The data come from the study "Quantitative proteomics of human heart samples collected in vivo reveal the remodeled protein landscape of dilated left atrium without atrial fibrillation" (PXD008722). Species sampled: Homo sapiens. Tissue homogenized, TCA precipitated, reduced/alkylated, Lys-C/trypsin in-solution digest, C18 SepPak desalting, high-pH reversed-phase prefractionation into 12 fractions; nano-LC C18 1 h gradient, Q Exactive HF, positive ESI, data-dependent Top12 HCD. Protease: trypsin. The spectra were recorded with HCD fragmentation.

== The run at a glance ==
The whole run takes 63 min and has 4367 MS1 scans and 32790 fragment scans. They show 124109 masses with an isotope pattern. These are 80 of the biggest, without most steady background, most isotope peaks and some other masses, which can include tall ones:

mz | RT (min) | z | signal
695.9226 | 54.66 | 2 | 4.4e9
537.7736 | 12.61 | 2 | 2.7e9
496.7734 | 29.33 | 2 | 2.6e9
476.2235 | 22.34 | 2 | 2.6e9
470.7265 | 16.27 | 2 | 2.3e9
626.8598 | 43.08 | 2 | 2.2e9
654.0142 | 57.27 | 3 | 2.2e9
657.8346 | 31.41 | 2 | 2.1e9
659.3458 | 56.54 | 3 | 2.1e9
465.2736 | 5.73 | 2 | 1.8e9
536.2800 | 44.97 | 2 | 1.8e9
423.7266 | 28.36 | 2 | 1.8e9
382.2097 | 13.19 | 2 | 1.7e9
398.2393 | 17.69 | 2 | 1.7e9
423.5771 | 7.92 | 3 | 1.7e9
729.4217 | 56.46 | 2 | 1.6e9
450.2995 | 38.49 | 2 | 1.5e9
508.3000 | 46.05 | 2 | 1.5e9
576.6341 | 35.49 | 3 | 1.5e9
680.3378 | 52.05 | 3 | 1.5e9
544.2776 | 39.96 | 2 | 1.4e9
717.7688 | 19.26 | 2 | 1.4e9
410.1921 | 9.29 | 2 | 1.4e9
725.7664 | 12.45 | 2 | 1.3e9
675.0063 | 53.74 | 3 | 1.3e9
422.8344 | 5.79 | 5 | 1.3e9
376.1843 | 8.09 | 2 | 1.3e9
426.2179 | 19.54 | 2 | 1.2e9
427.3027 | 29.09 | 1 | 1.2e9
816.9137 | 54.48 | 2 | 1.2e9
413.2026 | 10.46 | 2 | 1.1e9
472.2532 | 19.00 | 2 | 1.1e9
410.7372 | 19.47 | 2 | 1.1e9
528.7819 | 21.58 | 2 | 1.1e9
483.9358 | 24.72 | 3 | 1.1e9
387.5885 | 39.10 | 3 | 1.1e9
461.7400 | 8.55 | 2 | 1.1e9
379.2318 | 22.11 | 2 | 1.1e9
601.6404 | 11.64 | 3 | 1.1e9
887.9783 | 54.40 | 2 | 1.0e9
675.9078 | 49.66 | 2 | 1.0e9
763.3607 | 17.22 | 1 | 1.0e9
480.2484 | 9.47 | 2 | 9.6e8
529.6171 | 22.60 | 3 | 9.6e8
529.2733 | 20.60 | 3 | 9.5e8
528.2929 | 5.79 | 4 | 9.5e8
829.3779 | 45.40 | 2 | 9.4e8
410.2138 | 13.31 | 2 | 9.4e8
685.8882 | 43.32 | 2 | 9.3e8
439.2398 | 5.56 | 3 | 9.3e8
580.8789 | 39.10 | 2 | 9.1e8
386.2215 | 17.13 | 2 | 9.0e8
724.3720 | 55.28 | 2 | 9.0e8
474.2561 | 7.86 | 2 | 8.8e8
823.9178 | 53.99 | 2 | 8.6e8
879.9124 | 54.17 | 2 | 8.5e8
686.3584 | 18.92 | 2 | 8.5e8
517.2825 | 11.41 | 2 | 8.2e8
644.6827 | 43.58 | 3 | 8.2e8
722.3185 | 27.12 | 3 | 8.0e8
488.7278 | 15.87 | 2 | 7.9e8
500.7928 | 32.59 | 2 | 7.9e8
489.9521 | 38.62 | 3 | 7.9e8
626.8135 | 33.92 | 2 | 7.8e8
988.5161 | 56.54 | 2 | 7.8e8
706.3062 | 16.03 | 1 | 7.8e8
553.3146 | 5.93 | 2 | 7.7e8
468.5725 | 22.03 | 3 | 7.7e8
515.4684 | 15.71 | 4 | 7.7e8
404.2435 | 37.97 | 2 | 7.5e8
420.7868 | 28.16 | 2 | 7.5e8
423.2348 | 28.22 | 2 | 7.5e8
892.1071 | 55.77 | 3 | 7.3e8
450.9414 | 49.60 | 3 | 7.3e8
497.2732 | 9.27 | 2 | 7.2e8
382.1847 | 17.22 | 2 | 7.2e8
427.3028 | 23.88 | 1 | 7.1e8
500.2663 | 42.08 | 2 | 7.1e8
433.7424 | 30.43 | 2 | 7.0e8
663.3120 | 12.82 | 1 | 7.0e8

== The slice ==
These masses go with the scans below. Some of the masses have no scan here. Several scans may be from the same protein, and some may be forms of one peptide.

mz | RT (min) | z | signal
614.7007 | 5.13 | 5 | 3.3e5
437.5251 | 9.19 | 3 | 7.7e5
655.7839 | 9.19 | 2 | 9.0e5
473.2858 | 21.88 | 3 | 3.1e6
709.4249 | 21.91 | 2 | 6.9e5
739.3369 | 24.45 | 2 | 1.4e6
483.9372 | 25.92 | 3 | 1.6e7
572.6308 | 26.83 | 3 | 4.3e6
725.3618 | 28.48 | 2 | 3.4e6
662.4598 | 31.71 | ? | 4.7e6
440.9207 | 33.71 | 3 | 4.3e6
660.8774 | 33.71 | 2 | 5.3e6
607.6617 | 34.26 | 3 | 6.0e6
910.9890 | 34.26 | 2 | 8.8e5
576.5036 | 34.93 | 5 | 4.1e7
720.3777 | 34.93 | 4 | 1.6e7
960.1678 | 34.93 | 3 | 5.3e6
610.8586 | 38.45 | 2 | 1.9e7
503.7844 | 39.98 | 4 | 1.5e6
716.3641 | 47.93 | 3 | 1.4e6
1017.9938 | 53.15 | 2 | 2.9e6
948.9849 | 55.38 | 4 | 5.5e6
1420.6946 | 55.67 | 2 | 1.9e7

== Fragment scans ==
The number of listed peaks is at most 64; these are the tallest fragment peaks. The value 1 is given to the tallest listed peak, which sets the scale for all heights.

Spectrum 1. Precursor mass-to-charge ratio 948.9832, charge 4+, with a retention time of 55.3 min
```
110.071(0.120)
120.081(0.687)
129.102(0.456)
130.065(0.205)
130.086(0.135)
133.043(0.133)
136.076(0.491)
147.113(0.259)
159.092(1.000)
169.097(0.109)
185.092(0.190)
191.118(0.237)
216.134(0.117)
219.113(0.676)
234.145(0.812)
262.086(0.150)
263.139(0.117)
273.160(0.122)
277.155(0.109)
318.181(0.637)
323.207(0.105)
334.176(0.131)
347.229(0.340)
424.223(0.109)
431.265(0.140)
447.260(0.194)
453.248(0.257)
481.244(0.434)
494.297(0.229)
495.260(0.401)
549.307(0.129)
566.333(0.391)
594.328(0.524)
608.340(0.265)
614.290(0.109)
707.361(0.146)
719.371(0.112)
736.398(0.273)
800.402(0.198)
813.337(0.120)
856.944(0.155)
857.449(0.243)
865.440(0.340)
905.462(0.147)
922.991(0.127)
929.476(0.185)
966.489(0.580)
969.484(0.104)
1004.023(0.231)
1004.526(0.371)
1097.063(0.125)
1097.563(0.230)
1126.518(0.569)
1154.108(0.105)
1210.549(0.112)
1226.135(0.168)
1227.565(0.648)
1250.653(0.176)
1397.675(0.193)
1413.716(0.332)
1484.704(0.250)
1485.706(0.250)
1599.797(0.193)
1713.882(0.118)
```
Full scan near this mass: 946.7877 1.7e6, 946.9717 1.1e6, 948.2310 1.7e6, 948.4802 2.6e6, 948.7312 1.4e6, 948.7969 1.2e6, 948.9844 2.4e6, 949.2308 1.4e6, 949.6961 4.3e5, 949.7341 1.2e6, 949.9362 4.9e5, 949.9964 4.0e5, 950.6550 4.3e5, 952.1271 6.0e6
Fragment annotation: 120.081 = F immonium; 129.102 = y1-H2O; 130.086 = y1-NH3; 133.043 = C(cam) immonium; 136.076 = Y immonium; 147.113 = y1; 159.092 = W immonium; 169.097 = int(PA); 191.118 = a2; 216.134 = y2-H2O; 219.113 = b2; 234.145 = y2; 262.086 = int(TC(cam)); 263.139 = int(VY); 277.155 = int(YL); 318.181 = b3; 323.207 = int(PPK); 334.176 = int(AVY); 347.229 = y3; 424.223 = y7-H2O^2; 447.260 = int(AVYL); 453.248 = a4; 481.244 = b4; 494.297 = y4; 566.333 = a5; 594.328 = b5; 608.340 = y5; 614.290 = y10^2; 719.371 = y6-NH3; 736.398 = y6; 856.944 = b16-H2O^2; 857.449 = b16-H2O^2 iso1; 865.440 = y7; 966.489 = y8; 1004.023 = b18^2; 1004.526 = b18^2 iso1; 1097.063 = b19^2; 1097.563 = b19^2 iso1; 1126.518 = y9; 1210.549 = y10-NH3; 1227.565 = y10; 1397.675 = y12; 1484.704 = y13; 1485.706 = y13 iso1
Proposed sequence: FAVYLPPKAETGKC(cam)PALYWLSGLTC(cam)TEQNFISK at M+3
Chance of being right: 99%
Alternatives: none close

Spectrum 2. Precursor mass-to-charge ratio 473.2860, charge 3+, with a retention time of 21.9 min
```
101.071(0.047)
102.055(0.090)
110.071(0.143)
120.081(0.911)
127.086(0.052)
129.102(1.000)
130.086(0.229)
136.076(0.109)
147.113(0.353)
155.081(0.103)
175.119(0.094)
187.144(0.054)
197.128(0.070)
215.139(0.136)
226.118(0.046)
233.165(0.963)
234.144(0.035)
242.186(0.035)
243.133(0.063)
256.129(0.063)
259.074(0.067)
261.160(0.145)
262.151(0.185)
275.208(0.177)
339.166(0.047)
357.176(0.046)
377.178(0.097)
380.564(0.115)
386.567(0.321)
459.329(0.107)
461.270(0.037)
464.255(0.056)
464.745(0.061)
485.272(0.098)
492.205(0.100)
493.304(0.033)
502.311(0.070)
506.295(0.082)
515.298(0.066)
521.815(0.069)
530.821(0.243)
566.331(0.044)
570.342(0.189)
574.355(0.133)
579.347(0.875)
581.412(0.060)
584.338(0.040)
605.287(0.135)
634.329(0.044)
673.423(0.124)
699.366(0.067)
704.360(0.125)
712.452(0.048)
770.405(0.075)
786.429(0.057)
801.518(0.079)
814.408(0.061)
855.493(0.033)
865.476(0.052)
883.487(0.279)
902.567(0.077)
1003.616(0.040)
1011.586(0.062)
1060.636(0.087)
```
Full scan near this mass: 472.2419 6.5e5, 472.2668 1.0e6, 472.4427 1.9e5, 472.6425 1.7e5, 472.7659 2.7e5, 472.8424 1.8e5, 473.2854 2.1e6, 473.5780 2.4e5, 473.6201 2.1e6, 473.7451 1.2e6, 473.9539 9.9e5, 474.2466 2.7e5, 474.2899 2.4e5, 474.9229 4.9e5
Fragment annotation: 120.081 = F immonium; 127.086 = int(PG-CO); 129.102 = y1-H2O; 130.086 = y1-NH3; 147.113 = y1; 155.081 = int(PG); 233.165 = a2; 242.186 = int(LK); 256.129 = int(PGT); 261.160 = b2; 275.208 = y2; 357.176 = int(PGTT); 386.567 = y11^3; 459.329 = y4; 485.272 = int(PGTTK); 493.304 = y9-H2O^2; 502.311 = y9^2; 521.815 = y10-H2O^2; 530.821 = y10^2; 570.342 = y11-H2O^2; 574.355 = y5; 579.347 = y11^2; 584.338 = int(PGTTKV); 673.423 = y6; 801.518 = y7; 902.567 = y8; 1003.616 = y9; 1060.636 = y10
Proposed sequence: FIPGTTKVDALKK
Chance of being right: 99%
Alternatives: none close

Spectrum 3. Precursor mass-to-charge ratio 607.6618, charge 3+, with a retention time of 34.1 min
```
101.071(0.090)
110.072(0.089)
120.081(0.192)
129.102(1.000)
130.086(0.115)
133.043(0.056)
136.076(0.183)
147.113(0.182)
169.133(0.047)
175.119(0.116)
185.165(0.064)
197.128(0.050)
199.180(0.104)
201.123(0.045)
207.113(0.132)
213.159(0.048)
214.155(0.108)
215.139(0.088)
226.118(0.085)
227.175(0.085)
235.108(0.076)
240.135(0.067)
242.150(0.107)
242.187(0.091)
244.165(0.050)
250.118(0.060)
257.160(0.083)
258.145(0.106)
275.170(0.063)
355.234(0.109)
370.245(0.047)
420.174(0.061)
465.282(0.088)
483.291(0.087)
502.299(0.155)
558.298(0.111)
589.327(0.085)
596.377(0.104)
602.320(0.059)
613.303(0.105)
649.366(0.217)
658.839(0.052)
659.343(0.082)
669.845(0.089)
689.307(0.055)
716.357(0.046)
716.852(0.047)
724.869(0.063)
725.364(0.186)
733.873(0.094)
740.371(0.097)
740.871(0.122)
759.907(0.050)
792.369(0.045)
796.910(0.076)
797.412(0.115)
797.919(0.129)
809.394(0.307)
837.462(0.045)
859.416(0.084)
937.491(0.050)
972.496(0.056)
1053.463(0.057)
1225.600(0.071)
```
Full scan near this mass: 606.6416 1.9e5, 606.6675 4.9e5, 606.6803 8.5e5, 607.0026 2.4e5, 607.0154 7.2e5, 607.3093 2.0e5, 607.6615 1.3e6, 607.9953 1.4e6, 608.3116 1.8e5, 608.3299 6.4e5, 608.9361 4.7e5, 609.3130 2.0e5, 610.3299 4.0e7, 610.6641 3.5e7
Fragment annotation: 101.071 = Q immonium; 120.081 = F immonium; 129.102 = y1-H2O; 130.086 = y1-NH3; 133.043 = C(cam) immonium; 147.113 = y1; 242.150 = b4^2; 257.160 = y2-H2O; 258.145 = y2-NH3; 275.170 = y2; 355.234 = b3; 370.245 = y3-H2O; 465.282 = b4-H2O; 483.291 = b4; 502.299 = y5; 596.377 = b5; 613.303 = y11^2; 649.366 = y6; 669.845 = y12^2; 724.869 = y13-H2O^2; 725.364 = y13-NH3^2; 733.873 = y13^2; 792.369 = y7-NH3; 797.919 = y14^2; 809.394 = y7; 937.491 = y8; 1225.600 = y11
Proposed sequence: (ac)-ALKQISSNKC(cam)FGGLQK
Chance of being right: 99%
Alternatives: none close

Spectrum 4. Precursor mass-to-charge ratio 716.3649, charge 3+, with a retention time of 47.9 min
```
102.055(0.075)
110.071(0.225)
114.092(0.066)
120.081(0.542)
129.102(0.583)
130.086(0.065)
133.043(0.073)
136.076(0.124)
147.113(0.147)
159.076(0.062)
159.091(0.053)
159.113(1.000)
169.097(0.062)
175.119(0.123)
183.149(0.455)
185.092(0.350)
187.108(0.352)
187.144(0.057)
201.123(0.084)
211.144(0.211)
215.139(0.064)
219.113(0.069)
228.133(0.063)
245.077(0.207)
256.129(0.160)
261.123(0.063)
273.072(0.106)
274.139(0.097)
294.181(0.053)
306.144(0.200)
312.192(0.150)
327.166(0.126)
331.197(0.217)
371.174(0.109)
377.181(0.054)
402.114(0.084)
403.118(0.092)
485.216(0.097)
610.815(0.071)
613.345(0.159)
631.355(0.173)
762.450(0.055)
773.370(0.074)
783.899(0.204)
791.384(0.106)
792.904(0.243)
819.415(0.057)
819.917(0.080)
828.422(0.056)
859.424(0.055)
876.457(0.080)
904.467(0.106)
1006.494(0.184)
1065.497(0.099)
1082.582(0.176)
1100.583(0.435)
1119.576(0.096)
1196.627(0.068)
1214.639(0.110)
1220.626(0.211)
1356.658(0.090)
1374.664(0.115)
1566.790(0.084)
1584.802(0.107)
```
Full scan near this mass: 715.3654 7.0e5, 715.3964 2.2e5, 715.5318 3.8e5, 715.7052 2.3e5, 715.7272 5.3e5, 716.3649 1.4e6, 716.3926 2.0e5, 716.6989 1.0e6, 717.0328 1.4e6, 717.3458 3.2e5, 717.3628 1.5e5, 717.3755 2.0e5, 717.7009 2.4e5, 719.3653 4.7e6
Fragment annotation: 120.081 = F immonium; 129.102 = y1-H2O; 130.086 = y1-NH3; 133.043 = C(cam) immonium; 147.113 = y1; 159.076 = int(SA); 159.091 = W immonium; 159.113 = a2; 169.097 = b2-H2O; 183.149 = int(PI-CO); 187.108 = b2; 211.144 = int(PI); 219.113 = int(AF); 256.129 = b3-H2O; 274.139 = b3; 306.144 = int(SAF); 327.166 = b4-H2O; 371.174 = int(PIC(cam)); 377.181 = int(SAFA); 485.216 = int(PIC(cam)N); 631.355 = y5; 791.384 = y6; 792.904 = y13^2; 819.917 = y14-NH3^2; 828.422 = y14^2; 904.467 = y7; 1100.583 = y9; 1214.639 = y10; 1374.664 = y11; 1584.802 = y13
Proposed sequence: SVSAFAPIC(cam)NPVLC(cam)PW(ox)GKK
Chance of being right: 70%
Alternatives: SVSAFAPIC(cam)NPVLC(cam)P(ox)WGKK, probability 5%
The peaks do not settle the modification site.

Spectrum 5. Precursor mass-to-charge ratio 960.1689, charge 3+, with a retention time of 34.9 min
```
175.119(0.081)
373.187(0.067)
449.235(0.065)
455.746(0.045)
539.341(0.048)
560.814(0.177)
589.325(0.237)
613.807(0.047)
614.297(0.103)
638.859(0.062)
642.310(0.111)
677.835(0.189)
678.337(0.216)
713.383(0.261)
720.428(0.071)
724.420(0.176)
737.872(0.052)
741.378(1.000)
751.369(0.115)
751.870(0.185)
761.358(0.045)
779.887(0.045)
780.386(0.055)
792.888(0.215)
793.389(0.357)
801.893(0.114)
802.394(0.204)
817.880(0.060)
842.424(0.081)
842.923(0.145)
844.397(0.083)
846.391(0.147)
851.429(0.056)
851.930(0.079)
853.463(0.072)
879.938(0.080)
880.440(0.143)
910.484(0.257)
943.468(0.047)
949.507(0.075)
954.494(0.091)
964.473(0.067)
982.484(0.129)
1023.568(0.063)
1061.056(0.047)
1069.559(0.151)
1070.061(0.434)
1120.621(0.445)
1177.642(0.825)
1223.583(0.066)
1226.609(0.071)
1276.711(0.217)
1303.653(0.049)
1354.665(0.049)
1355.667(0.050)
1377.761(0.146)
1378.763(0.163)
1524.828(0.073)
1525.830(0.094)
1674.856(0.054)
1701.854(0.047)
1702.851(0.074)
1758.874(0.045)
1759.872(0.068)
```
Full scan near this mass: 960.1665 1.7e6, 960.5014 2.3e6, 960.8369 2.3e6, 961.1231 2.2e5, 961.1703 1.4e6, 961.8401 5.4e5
Fragment annotation: 175.119 = y1; 373.187 = int(PFQ); 455.746 = y9^2; 539.341 = y4; 560.814 = y11^2; 589.325 = y12^2; 613.807 = b11^2; 638.859 = y13^2; 642.310 = b5; 677.835 = b12^2; 678.337 = b12^2 iso1; 713.383 = a6; 724.420 = y7; 741.378 = b6; 751.369 = b13^2; 751.870 = b13^2 iso1; 792.888 = b14-H2O^2; 793.389 = b14-H2O^2 iso1; 801.893 = b14^2; 802.394 = b14^2 iso1; 842.424 = b15-H2O^2; 842.923 = b15-H2O^2 iso1; 851.429 = b15^2; 851.930 = b15^2 iso1; 853.463 = y8; 879.938 = b16^2; 880.440 = b16^2 iso1; 910.484 = y9; 954.494 = parent-NH3^3; 964.473 = b9-H2O; 982.484 = b9; 1023.568 = y10; 1061.056 = y21-NH3^2; 1069.559 = y21^2; 1120.621 = y11; 1177.642 = y12; 1226.609 = b11; 1276.711 = y13; 1354.665 = b12; 1355.667 = b12 iso1; 1377.761 = y14; 1378.763 = y14 iso1; 1524.828 = y15; 1525.830 = y15 iso1; 1701.854 = b15; 1702.851 = b15 iso1; 1758.874 = b16; 1759.872 = b16 iso1
Proposed sequence: YRGQHVPGSPFQFTVGPLGEGGAHKVR
Chance of being right: 99%
Alternatives: none close

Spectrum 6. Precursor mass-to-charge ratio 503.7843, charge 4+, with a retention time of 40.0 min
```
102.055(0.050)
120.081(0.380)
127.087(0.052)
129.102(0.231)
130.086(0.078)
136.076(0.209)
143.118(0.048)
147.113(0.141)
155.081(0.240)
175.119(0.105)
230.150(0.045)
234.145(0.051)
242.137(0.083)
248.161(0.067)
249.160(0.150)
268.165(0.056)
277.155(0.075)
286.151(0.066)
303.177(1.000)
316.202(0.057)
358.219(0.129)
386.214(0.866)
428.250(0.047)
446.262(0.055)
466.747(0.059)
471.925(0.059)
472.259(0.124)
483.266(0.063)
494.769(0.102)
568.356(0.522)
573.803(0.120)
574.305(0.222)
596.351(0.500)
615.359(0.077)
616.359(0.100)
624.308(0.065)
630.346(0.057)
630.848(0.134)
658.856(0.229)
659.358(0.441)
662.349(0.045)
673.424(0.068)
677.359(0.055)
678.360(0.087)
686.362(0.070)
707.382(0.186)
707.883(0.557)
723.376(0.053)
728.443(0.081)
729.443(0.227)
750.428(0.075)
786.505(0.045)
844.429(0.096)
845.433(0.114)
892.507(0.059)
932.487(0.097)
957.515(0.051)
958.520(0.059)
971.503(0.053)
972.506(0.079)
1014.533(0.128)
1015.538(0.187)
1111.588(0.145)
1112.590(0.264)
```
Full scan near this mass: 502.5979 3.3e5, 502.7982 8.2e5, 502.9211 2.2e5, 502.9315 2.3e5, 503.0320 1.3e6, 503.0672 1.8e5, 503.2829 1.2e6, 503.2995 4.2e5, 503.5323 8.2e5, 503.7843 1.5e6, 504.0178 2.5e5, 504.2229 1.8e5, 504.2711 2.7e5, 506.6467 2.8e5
Fragment annotation: 120.081 = F immonium; 127.087 = int(PG-CO); 155.081 = int(PG); 175.119 = y1; 242.137 = b5^2; 268.165 = int(LPG); 286.151 = y2-NH3; 303.177 = y2; 358.219 = a4; 386.214 = b4; 471.925 = y13^3; 472.259 = y13^3 iso1; 483.266 = b5; 494.769 = y8^2; 568.356 = a6; 573.803 = y10^2; 574.305 = y10^2 iso1; 596.351 = b6; 630.346 = y11^2; 630.848 = y11^2 iso1; 658.856 = y12^2; 659.358 = y12^2 iso1; 678.360 = y5; 686.362 = int(PGRLFD); 707.382 = y13^2; 707.883 = y13^2 iso1; 750.428 = b8; 971.503 = y8-NH3; 972.506 = y8-NH3 iso1
Proposed sequence: RASAPLPGLSAPGRLFDQR at M+3
Chance of being right: 99%
Alternatives: none close

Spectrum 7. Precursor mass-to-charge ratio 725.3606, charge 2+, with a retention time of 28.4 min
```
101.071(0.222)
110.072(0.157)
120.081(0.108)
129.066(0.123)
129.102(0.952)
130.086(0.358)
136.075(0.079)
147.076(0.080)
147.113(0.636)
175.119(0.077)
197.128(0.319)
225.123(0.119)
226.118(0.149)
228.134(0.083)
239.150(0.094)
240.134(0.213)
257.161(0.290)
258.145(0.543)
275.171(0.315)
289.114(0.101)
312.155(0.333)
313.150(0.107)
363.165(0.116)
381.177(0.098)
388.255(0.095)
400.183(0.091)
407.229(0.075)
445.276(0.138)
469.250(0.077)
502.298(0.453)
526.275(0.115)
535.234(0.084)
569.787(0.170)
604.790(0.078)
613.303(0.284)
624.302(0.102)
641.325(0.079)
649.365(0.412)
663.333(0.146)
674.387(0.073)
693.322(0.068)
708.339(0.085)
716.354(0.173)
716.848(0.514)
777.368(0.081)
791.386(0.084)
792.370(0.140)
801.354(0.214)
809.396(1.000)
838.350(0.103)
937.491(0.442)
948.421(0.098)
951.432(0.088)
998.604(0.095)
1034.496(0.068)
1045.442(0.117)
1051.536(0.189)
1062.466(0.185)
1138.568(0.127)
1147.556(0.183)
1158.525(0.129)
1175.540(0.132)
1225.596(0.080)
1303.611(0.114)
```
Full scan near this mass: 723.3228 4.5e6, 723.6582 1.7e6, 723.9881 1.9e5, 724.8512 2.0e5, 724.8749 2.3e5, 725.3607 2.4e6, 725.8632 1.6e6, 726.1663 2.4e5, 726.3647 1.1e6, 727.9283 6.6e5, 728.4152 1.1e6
Compared with scan 3, this peptide measures about 371.26 Da lighter. Shared peaks include that scan's y1, y2, y5, y6, y7, y8, y11 and y11^2. Moved by the same mass: scan 3's b5 to 225.123 (b2 here).
Fragment annotation: 101.071 = Q immonium; 120.081 = F immonium; 129.102 = y1-H2O; 130.086 = y1-NH3; 147.113 = y1; 197.128 = a2; 225.123 = b2; 228.134 = int(GGL); 257.161 = y2-H2O; 258.145 = y2-NH3; 275.171 = y2; 289.114 = int(SSN); 312.155 = b3; 381.177 = b4-H2O; 388.255 = y3; 445.276 = y4; 469.250 = y8^2; 502.298 = y5; 526.275 = y9^2; 569.787 = y10^2; 604.790 = y11-NH3^2; 613.303 = y11^2; 624.302 = b6-NH3; 641.325 = b6; 649.365 = y6; 716.354 = parent-H2O^2; 716.848 = parent-NH3^2; 792.370 = y7-NH3; 801.354 = b7; 809.396 = y7; 937.491 = y8; 948.421 = b8; 1045.442 = b10-NH3; 1051.536 = y9; 1062.466 = b10; 1138.568 = y10; 1147.556 = a11; 1158.525 = b11-NH3; 1175.540 = b11; 1225.596 = y11; 1303.611 = b12
Proposed sequence: (pyro)-QISSNKC(cam)FGGLQK
Chance of being right: 99%
Alternatives: none close

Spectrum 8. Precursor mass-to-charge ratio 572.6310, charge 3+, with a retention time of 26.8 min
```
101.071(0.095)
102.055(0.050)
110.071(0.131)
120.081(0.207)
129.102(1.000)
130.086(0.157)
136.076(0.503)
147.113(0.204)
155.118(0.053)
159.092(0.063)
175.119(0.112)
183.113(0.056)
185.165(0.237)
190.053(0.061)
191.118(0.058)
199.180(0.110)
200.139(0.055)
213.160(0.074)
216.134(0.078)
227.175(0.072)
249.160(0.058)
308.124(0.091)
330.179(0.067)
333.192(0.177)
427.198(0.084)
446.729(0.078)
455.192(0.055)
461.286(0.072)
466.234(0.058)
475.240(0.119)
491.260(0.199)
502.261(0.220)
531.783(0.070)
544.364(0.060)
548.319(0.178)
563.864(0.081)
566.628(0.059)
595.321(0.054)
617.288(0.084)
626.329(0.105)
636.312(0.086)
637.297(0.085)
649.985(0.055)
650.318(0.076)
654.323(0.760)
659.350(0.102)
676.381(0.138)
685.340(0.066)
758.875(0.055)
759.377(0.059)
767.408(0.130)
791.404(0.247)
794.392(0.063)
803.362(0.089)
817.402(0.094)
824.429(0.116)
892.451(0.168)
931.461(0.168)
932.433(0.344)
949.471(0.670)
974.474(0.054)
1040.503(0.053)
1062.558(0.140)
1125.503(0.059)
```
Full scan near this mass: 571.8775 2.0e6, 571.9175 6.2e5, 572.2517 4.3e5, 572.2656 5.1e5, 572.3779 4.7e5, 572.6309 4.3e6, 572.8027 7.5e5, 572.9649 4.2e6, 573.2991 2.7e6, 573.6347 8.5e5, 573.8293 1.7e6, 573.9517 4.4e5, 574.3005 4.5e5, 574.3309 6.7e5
Fragment annotation: 101.071 = Q immonium; 120.081 = F immonium; 129.102 = y1-H2O; 130.086 = y1-NH3; 136.076 = Y immonium; 147.113 = y1; 159.092 = W immonium; 183.113 = b2-NH3; 200.139 = b2; 216.134 = int(SK); 308.124 = int(SGY); 330.179 = b3-NH3; 333.192 = y2; 446.729 = y7^2; 455.192 = int(FSGY); 461.286 = y3; 466.234 = y8-H2O^2; 475.240 = y8^2; 491.260 = b5; 531.783 = y9^2; 548.319 = y4; 566.628 = parent-H2O^3; 626.329 = a6; 636.312 = b6-H2O; 637.297 = b6-NH3; 654.323 = b6; 659.350 = y5-NH3; 676.381 = y5; 685.340 = y12^2; 758.875 = y13^2; 759.377 = y13^2 iso1; 767.408 = b7; 791.404 = y6; 794.392 = y14^2; 824.429 = b8; 892.451 = y7; 931.461 = y8-H2O; 949.471 = y8; 1040.503 = b10; 1062.558 = y9
Proposed sequence: KAFSGYLGTDQSKWK
Chance of being right: 99%
Alternatives: none close

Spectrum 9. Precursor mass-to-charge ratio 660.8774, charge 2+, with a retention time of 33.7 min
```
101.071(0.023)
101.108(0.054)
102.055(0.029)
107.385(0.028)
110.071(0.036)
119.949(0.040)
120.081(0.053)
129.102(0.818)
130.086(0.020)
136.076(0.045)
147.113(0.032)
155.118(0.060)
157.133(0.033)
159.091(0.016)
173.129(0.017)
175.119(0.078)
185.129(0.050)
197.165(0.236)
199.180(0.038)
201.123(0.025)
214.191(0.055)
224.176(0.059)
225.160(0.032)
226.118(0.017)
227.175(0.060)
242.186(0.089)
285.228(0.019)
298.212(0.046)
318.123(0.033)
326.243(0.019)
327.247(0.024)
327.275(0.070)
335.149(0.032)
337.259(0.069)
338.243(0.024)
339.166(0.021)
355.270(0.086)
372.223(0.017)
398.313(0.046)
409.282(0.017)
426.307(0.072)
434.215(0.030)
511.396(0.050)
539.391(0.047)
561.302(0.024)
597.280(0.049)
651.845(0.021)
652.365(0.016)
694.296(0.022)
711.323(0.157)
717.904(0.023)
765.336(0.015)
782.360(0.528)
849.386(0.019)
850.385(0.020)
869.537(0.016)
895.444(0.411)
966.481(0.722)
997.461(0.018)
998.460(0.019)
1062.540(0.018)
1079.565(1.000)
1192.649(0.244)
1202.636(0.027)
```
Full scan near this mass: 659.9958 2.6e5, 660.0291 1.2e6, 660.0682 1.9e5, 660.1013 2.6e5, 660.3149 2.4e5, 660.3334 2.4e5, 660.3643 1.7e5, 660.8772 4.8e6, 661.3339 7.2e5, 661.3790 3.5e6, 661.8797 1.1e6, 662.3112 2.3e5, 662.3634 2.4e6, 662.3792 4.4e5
Fragment annotation: 101.108 = a1; 136.076 = Y immonium; 157.133 = int(IA-CO); 175.119 = y1; 185.129 = int(IA); 199.180 = int(II-CO); 214.191 = a2; 224.176 = b2-H2O; 225.160 = b2-NH3; 227.175 = int(II); 242.186 = b2; 298.212 = int(IIA); 318.123 = y2-NH3; 327.275 = a3; 335.149 = y2; 337.259 = b3-H2O; 338.243 = b3-NH3; 355.270 = b3; 398.313 = a4; 409.282 = b4-NH3; 426.307 = b4; 434.215 = y3; 511.396 = a5; 539.391 = b5; 597.280 = y4; 652.365 = parent-NH3^2; 694.296 = y5-NH3; 711.323 = y5; 765.336 = y6-NH3; 782.360 = y6; 895.444 = y7; 966.481 = y8; 1062.540 = y9-NH3; 1079.565 = y9; 1192.649 = y10
Proposed sequence: KIIAIANYVC(cam)R
Chance of being right: 99%
Alternatives: none close

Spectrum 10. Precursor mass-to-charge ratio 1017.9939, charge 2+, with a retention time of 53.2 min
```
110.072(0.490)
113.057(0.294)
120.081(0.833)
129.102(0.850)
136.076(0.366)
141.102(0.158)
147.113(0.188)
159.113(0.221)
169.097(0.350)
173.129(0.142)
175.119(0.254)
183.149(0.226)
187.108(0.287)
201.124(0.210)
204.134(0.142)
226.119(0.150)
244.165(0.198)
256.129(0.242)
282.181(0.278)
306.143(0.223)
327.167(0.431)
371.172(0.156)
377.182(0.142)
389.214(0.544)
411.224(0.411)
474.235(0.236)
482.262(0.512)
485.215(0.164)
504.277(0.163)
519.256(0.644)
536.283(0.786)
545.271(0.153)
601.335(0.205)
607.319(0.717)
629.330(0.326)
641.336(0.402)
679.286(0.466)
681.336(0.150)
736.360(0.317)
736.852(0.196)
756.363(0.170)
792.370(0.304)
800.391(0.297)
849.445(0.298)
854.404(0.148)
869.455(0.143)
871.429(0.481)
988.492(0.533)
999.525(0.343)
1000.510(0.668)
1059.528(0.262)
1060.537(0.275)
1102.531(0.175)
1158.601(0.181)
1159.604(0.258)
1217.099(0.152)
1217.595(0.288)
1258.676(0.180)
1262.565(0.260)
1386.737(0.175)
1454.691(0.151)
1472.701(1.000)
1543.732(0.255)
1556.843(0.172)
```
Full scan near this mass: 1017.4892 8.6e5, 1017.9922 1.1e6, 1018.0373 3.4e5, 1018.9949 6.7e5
Fragment annotation: 120.081 = F immonium; 129.102 = y1-H2O; 147.113 = y1; 159.113 = a2; 169.097 = b2-H2O; 187.108 = b2; 204.134 = y2; 256.129 = b3-H2O; 282.181 = int(API); 306.143 = int(SAF); 327.167 = b4-H2O; 371.172 = int(PIC(cam)); 377.182 = int(SAFA); 474.235 = b5-H2O; 485.215 = int(PIC(cam)N); 519.256 = y4; 545.271 = b6-H2O; 679.286 = y5; 681.336 = int(PIC(cam)NPV); 736.852 = y12^2; 792.370 = y6; 988.492 = y8; 1102.531 = y9; 1262.565 = y10; 1472.701 = y12; 1543.732 = y13
Proposed sequence: SVSAFAPIC(cam)NPVLC(cam)PW(diox)GK
Chance of being right: 90%
Alternatives: none close

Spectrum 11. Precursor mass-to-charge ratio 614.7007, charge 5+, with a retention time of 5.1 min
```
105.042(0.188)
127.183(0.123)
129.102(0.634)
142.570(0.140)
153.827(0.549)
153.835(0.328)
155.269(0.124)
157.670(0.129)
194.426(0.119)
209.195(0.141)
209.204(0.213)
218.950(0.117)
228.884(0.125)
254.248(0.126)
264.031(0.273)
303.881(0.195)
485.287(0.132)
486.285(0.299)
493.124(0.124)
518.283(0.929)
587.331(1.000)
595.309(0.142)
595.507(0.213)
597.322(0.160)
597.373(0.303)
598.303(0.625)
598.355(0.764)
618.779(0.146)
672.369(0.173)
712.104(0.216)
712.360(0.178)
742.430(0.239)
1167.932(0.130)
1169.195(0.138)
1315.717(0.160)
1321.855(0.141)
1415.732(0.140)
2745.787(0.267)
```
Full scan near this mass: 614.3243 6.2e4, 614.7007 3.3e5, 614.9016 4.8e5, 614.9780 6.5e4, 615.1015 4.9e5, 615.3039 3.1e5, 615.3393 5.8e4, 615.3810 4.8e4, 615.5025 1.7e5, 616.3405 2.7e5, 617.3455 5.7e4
Fragment annotation: none
Proposed sequence: unknown

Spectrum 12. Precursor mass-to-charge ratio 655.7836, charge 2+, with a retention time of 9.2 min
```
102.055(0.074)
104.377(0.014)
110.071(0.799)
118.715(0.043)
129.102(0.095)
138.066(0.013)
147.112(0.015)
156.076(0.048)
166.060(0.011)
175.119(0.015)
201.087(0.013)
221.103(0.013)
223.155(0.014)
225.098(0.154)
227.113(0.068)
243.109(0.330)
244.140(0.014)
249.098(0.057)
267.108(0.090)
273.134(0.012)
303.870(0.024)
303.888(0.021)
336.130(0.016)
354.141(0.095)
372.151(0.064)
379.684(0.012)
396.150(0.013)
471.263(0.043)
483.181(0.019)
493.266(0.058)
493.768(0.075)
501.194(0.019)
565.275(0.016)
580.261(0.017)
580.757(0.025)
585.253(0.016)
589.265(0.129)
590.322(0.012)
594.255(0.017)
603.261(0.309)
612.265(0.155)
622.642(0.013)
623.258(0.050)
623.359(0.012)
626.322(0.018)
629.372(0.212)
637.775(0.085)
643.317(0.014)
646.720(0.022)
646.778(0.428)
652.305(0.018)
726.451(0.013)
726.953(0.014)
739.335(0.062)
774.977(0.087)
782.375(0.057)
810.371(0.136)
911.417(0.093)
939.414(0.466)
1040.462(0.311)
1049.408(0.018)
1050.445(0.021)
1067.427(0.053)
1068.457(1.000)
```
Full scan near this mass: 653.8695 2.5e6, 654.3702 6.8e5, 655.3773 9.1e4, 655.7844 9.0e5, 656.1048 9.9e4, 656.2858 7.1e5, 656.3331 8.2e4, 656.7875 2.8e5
Fragment annotation: 102.055 = E immonium; 110.071 = H immonium; 201.087 = int(AE); 225.098 = y2-H2O; 227.113 = b2-NH3; 243.109 = y2; 244.140 = b2; 249.098 = int(EH-H2O); 267.108 = int(EH); 354.141 = y3-H2O; 372.151 = y3; 396.150 = int(EEH); 483.181 = y4-H2O; 501.194 = y4; 565.275 = b5; 594.255 = b11-H2O^2; 603.261 = b11^2; 612.265 = y11^2; 646.778 = parent-H2O^2; 652.305 = b6; 739.335 = b7; 782.375 = a8; 810.371 = b8; 911.417 = a9; 939.414 = b9; 1040.462 = a10; 1049.408 = y10-H2O; 1050.445 = b10-H2O; 1067.427 = y10; 1068.457 = b10
Proposed sequence: SRSFSSSAEEHS
Chance of being right: 99%
Alternatives: none close

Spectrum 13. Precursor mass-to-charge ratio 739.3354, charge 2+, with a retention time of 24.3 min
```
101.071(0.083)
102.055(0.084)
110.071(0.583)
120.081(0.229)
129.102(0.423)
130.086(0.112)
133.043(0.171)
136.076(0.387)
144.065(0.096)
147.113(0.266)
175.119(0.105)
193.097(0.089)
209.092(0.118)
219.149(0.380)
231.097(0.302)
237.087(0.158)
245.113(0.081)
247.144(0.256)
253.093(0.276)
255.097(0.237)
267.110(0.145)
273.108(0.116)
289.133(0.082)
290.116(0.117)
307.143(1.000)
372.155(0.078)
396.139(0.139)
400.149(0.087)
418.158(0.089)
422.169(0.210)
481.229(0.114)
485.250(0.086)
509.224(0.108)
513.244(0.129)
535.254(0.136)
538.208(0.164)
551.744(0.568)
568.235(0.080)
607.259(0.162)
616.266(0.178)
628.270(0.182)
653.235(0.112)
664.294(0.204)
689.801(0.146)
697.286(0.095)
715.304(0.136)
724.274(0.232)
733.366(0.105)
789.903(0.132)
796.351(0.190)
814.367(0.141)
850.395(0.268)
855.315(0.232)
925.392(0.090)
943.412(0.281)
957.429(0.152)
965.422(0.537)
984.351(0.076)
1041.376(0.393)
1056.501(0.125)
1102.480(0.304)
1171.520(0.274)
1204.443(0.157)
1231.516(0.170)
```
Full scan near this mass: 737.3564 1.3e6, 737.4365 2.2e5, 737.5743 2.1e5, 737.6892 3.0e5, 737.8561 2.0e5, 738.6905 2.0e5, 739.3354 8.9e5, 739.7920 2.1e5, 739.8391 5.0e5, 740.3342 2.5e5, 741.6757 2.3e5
Fragment annotation: 102.055 = E immonium; 110.071 = H immonium; 120.081 = F immonium; 129.102 = y1-H2O; 130.086 = y1-NH3; 133.043 = C(cam) immonium; 147.113 = y1; 219.149 = a2; 247.144 = b2; 253.093 = int(HD); 267.110 = int(EH); 289.133 = y2-H2O; 290.116 = y2-NH3; 307.143 = y2; 422.169 = y3; 485.250 = a4; 513.244 = b4; 535.254 = y4; 551.744 = y9^2; 607.259 = y10-H2O^2; 616.266 = y10^2; 628.270 = b5; 664.294 = y5; 689.801 = y11^2; 697.286 = b6-H2O; 715.304 = b6; 814.367 = b7; 850.395 = y7; 943.412 = b8; 965.422 = y8; 1056.501 = b9; 1102.480 = y9; 1171.520 = b10; 1231.516 = y10
Proposed sequence: VFEHDSVELN(deam)C(cam)K
Chance of being right: 99%
Alternatives: none close

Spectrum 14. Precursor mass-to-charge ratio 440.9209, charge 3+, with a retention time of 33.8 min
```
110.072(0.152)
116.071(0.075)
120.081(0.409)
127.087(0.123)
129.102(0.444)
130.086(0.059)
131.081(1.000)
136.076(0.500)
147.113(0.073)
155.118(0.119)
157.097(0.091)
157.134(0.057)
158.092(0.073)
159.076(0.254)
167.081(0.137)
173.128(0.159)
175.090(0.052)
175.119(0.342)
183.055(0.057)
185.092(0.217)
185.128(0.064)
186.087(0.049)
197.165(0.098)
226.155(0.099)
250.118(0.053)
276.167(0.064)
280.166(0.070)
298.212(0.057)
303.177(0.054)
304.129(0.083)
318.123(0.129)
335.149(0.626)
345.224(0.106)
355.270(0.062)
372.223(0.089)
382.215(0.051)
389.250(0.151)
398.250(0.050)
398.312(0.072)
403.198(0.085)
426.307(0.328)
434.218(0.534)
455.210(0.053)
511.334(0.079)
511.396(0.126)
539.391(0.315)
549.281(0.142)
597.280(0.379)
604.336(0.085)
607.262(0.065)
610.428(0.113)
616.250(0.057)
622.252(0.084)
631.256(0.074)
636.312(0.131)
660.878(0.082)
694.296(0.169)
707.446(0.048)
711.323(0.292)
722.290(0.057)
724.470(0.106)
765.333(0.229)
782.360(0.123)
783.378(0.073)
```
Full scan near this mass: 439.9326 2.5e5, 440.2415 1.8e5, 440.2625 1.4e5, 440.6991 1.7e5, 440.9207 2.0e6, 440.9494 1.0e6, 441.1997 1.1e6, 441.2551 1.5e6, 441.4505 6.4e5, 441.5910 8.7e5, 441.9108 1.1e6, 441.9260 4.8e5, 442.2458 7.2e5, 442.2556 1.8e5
Same neutral mass as scan 9, in a different charge state and at about the same time. Shared peaks include that scan's b4, b5, y1, y2, y3, y4, y5 and y6.
Fragment annotation: 136.076 = Y immonium; 157.134 = int(IA-CO); 158.092 = y1-NH3; 175.119 = y1; 185.128 = int(IA); 186.087 = int(AN); 298.212 = int(IIA); 318.123 = y2-NH3; 335.149 = y2; 355.270 = b3; 398.312 = a4; 426.307 = b4; 434.218 = y3; 511.396 = a5; 539.391 = b5; 597.280 = y4; 610.428 = b6; 660.878 = parent^2; 694.296 = y5-NH3; 707.446 = b7-NH3; 711.323 = y5; 724.470 = b7; 765.333 = y6-NH3; 782.360 = y6
Proposed sequence: KIIAIANYVC(cam)R
Chance of being right: 99%
Alternatives: none close

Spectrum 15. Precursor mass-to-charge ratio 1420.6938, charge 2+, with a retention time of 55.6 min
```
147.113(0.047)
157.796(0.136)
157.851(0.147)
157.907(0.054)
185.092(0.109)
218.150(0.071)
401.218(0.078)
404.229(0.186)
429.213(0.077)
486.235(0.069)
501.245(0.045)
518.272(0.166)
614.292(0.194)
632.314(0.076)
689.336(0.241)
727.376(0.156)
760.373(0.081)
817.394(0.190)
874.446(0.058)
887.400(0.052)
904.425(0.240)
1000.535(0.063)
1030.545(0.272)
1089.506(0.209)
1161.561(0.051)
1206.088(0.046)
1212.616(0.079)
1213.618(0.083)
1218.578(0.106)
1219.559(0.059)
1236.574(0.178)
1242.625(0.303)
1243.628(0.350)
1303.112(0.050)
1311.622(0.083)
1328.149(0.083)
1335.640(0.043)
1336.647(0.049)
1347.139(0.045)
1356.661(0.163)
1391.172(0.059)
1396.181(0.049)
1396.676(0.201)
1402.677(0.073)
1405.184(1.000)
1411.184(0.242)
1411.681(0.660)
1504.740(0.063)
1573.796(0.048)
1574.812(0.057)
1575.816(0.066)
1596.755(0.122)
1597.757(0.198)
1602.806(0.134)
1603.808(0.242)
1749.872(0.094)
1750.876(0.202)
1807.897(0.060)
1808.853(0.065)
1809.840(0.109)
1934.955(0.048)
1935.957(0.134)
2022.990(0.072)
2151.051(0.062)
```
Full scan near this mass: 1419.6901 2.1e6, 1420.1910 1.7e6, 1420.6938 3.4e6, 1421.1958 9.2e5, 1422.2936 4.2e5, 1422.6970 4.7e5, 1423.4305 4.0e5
Fragment annotation: none
Proposed sequence: no peptide assigned

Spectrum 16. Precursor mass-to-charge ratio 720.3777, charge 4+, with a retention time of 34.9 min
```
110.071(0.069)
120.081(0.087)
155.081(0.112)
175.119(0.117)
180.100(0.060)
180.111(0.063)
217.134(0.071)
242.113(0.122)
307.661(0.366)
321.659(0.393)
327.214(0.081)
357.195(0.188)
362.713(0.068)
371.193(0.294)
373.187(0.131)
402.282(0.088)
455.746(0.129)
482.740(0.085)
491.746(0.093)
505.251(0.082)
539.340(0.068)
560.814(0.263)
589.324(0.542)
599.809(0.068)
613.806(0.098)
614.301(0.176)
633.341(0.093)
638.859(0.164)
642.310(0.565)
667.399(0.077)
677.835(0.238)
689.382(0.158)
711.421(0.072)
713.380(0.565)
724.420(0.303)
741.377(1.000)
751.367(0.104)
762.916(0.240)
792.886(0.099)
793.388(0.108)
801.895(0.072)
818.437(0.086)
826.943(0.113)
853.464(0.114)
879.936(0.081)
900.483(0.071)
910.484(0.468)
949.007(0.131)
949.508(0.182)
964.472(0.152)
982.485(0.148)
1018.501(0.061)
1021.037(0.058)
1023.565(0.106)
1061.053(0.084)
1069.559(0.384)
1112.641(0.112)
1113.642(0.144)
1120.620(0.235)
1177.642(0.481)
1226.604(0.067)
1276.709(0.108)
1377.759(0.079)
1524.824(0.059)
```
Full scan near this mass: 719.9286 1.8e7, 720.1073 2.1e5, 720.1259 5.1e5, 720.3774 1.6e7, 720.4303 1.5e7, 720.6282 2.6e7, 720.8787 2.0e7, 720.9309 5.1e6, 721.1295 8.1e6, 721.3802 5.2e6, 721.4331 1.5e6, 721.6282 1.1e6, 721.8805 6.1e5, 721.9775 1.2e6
Same neutral mass as scan 5, at another charge and at about the same time. Shared peaks include that scan's y11^2, y12, y12^2, y13, y13^2, y14, y15 and y21^2.
Fragment annotation: 110.071 = H immonium; 120.081 = F immonium; 155.081 = int(PG); 175.119 = y1; 242.113 = int(PGS); 321.659 = b5^2; 362.713 = y7^2; 371.193 = b6^2; 373.187 = int(PFQ); 402.282 = y3; 455.746 = y9^2; 482.740 = b9-H2O^2; 491.746 = b9^2; 505.251 = b4; 539.340 = y4; 560.814 = y11^2; 589.324 = y12^2; 613.806 = b11^2; 638.859 = y13^2; 642.310 = b5; 667.399 = y6; 677.835 = b12^2; 689.382 = y14^2; 713.380 = y21^3; 724.420 = y7; 741.377 = b6; 751.367 = b13^2; 762.916 = y15^2; 792.886 = b14-H2O^2; 793.388 = b14-H2O^2 iso1; 801.895 = b14^2; 818.437 = y16-NH3^2; 826.943 = y16^2; 853.464 = y8; 879.936 = b16^2; 900.483 = y17^2; 910.484 = y9; 949.007 = y18^2; 949.508 = y18^2 iso1; 964.472 = b9-H2O; 982.485 = b9; 1021.037 = y20^2; 1023.565 = y10; 1061.053 = y21-NH3^2; 1069.559 = y21^2; 1120.620 = y11; 1177.642 = y12; 1226.604 = b11; 1276.709 = y13; 1377.759 = y14; 1524.824 = y15
Proposed sequence: YRGQHVPGSPFQFTVGPLGEGGAHKVR
Chance of being right: 99%
Alternatives: none close

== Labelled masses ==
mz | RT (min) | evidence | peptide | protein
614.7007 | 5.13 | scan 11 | unassigned | -
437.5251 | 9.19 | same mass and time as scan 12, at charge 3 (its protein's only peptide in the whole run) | SRSFSSSAEEHS | SGTB (rests on one peptide)
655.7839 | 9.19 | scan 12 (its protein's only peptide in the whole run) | SRSFSSSAEEHS | SGTB (rests on one peptide)
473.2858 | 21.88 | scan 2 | FIPGTTKVDALKK | MPV17
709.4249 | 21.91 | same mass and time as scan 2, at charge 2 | FIPGTTKVDALKK | MPV17
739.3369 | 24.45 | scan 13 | VFEHDSVELN(deam)C(cam)K | ESD
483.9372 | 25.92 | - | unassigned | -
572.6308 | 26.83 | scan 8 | KAFSGYLGTDQSKWK | ESD
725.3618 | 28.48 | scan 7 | (pyro)-QISSNKC(cam)FGGLQK | ESD
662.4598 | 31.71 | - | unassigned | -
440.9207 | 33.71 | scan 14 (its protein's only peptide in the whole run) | KIIAIANYVC(cam)R | IFI16 (rests on one peptide)
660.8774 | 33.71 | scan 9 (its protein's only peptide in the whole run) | KIIAIANYVC(cam)R | IFI16 (rests on one peptide)
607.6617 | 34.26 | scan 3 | (ac)-ALKQISSNKC(cam)FGGLQK | ESD
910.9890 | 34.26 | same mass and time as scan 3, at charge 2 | (ac)-ALKQISSNKC(cam)FGGLQK | ESD
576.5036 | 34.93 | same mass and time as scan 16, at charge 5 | YRGQHVPGSPFQFTVGPLGEGGAHKVR | FLNC
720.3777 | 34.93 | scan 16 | YRGQHVPGSPFQFTVGPLGEGGAHKVR | FLNC
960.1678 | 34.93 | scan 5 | YRGQHVPGSPFQFTVGPLGEGGAHKVR | FLNC
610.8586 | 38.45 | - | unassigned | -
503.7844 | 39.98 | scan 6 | RASAPLPGLSAPGRLFDQR at M+3 | HSPB6
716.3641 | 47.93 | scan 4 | SVSAFAPIC(cam)NPVLC(cam)PW(ox)GKK (uncertain) | ESD, if the peptide is right
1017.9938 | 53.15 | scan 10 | SVSAFAPIC(cam)NPVLC(cam)PW(diox)GK | ESD
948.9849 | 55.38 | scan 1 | FAVYLPPKAETGKC(cam)PALYWLSGLTC(cam)TEQNFISK at M+3 | ESD
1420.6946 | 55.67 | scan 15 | unassigned | -

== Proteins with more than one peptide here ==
- Scans 1, 3, 7, 8, 10 and 13: 6 peptides of S-formylglutathione hydrolase (ESD, P10768). These scans cover residues 2-29, 32-64 and 168-200 of its 282 residues. Scan 4 may belong here too.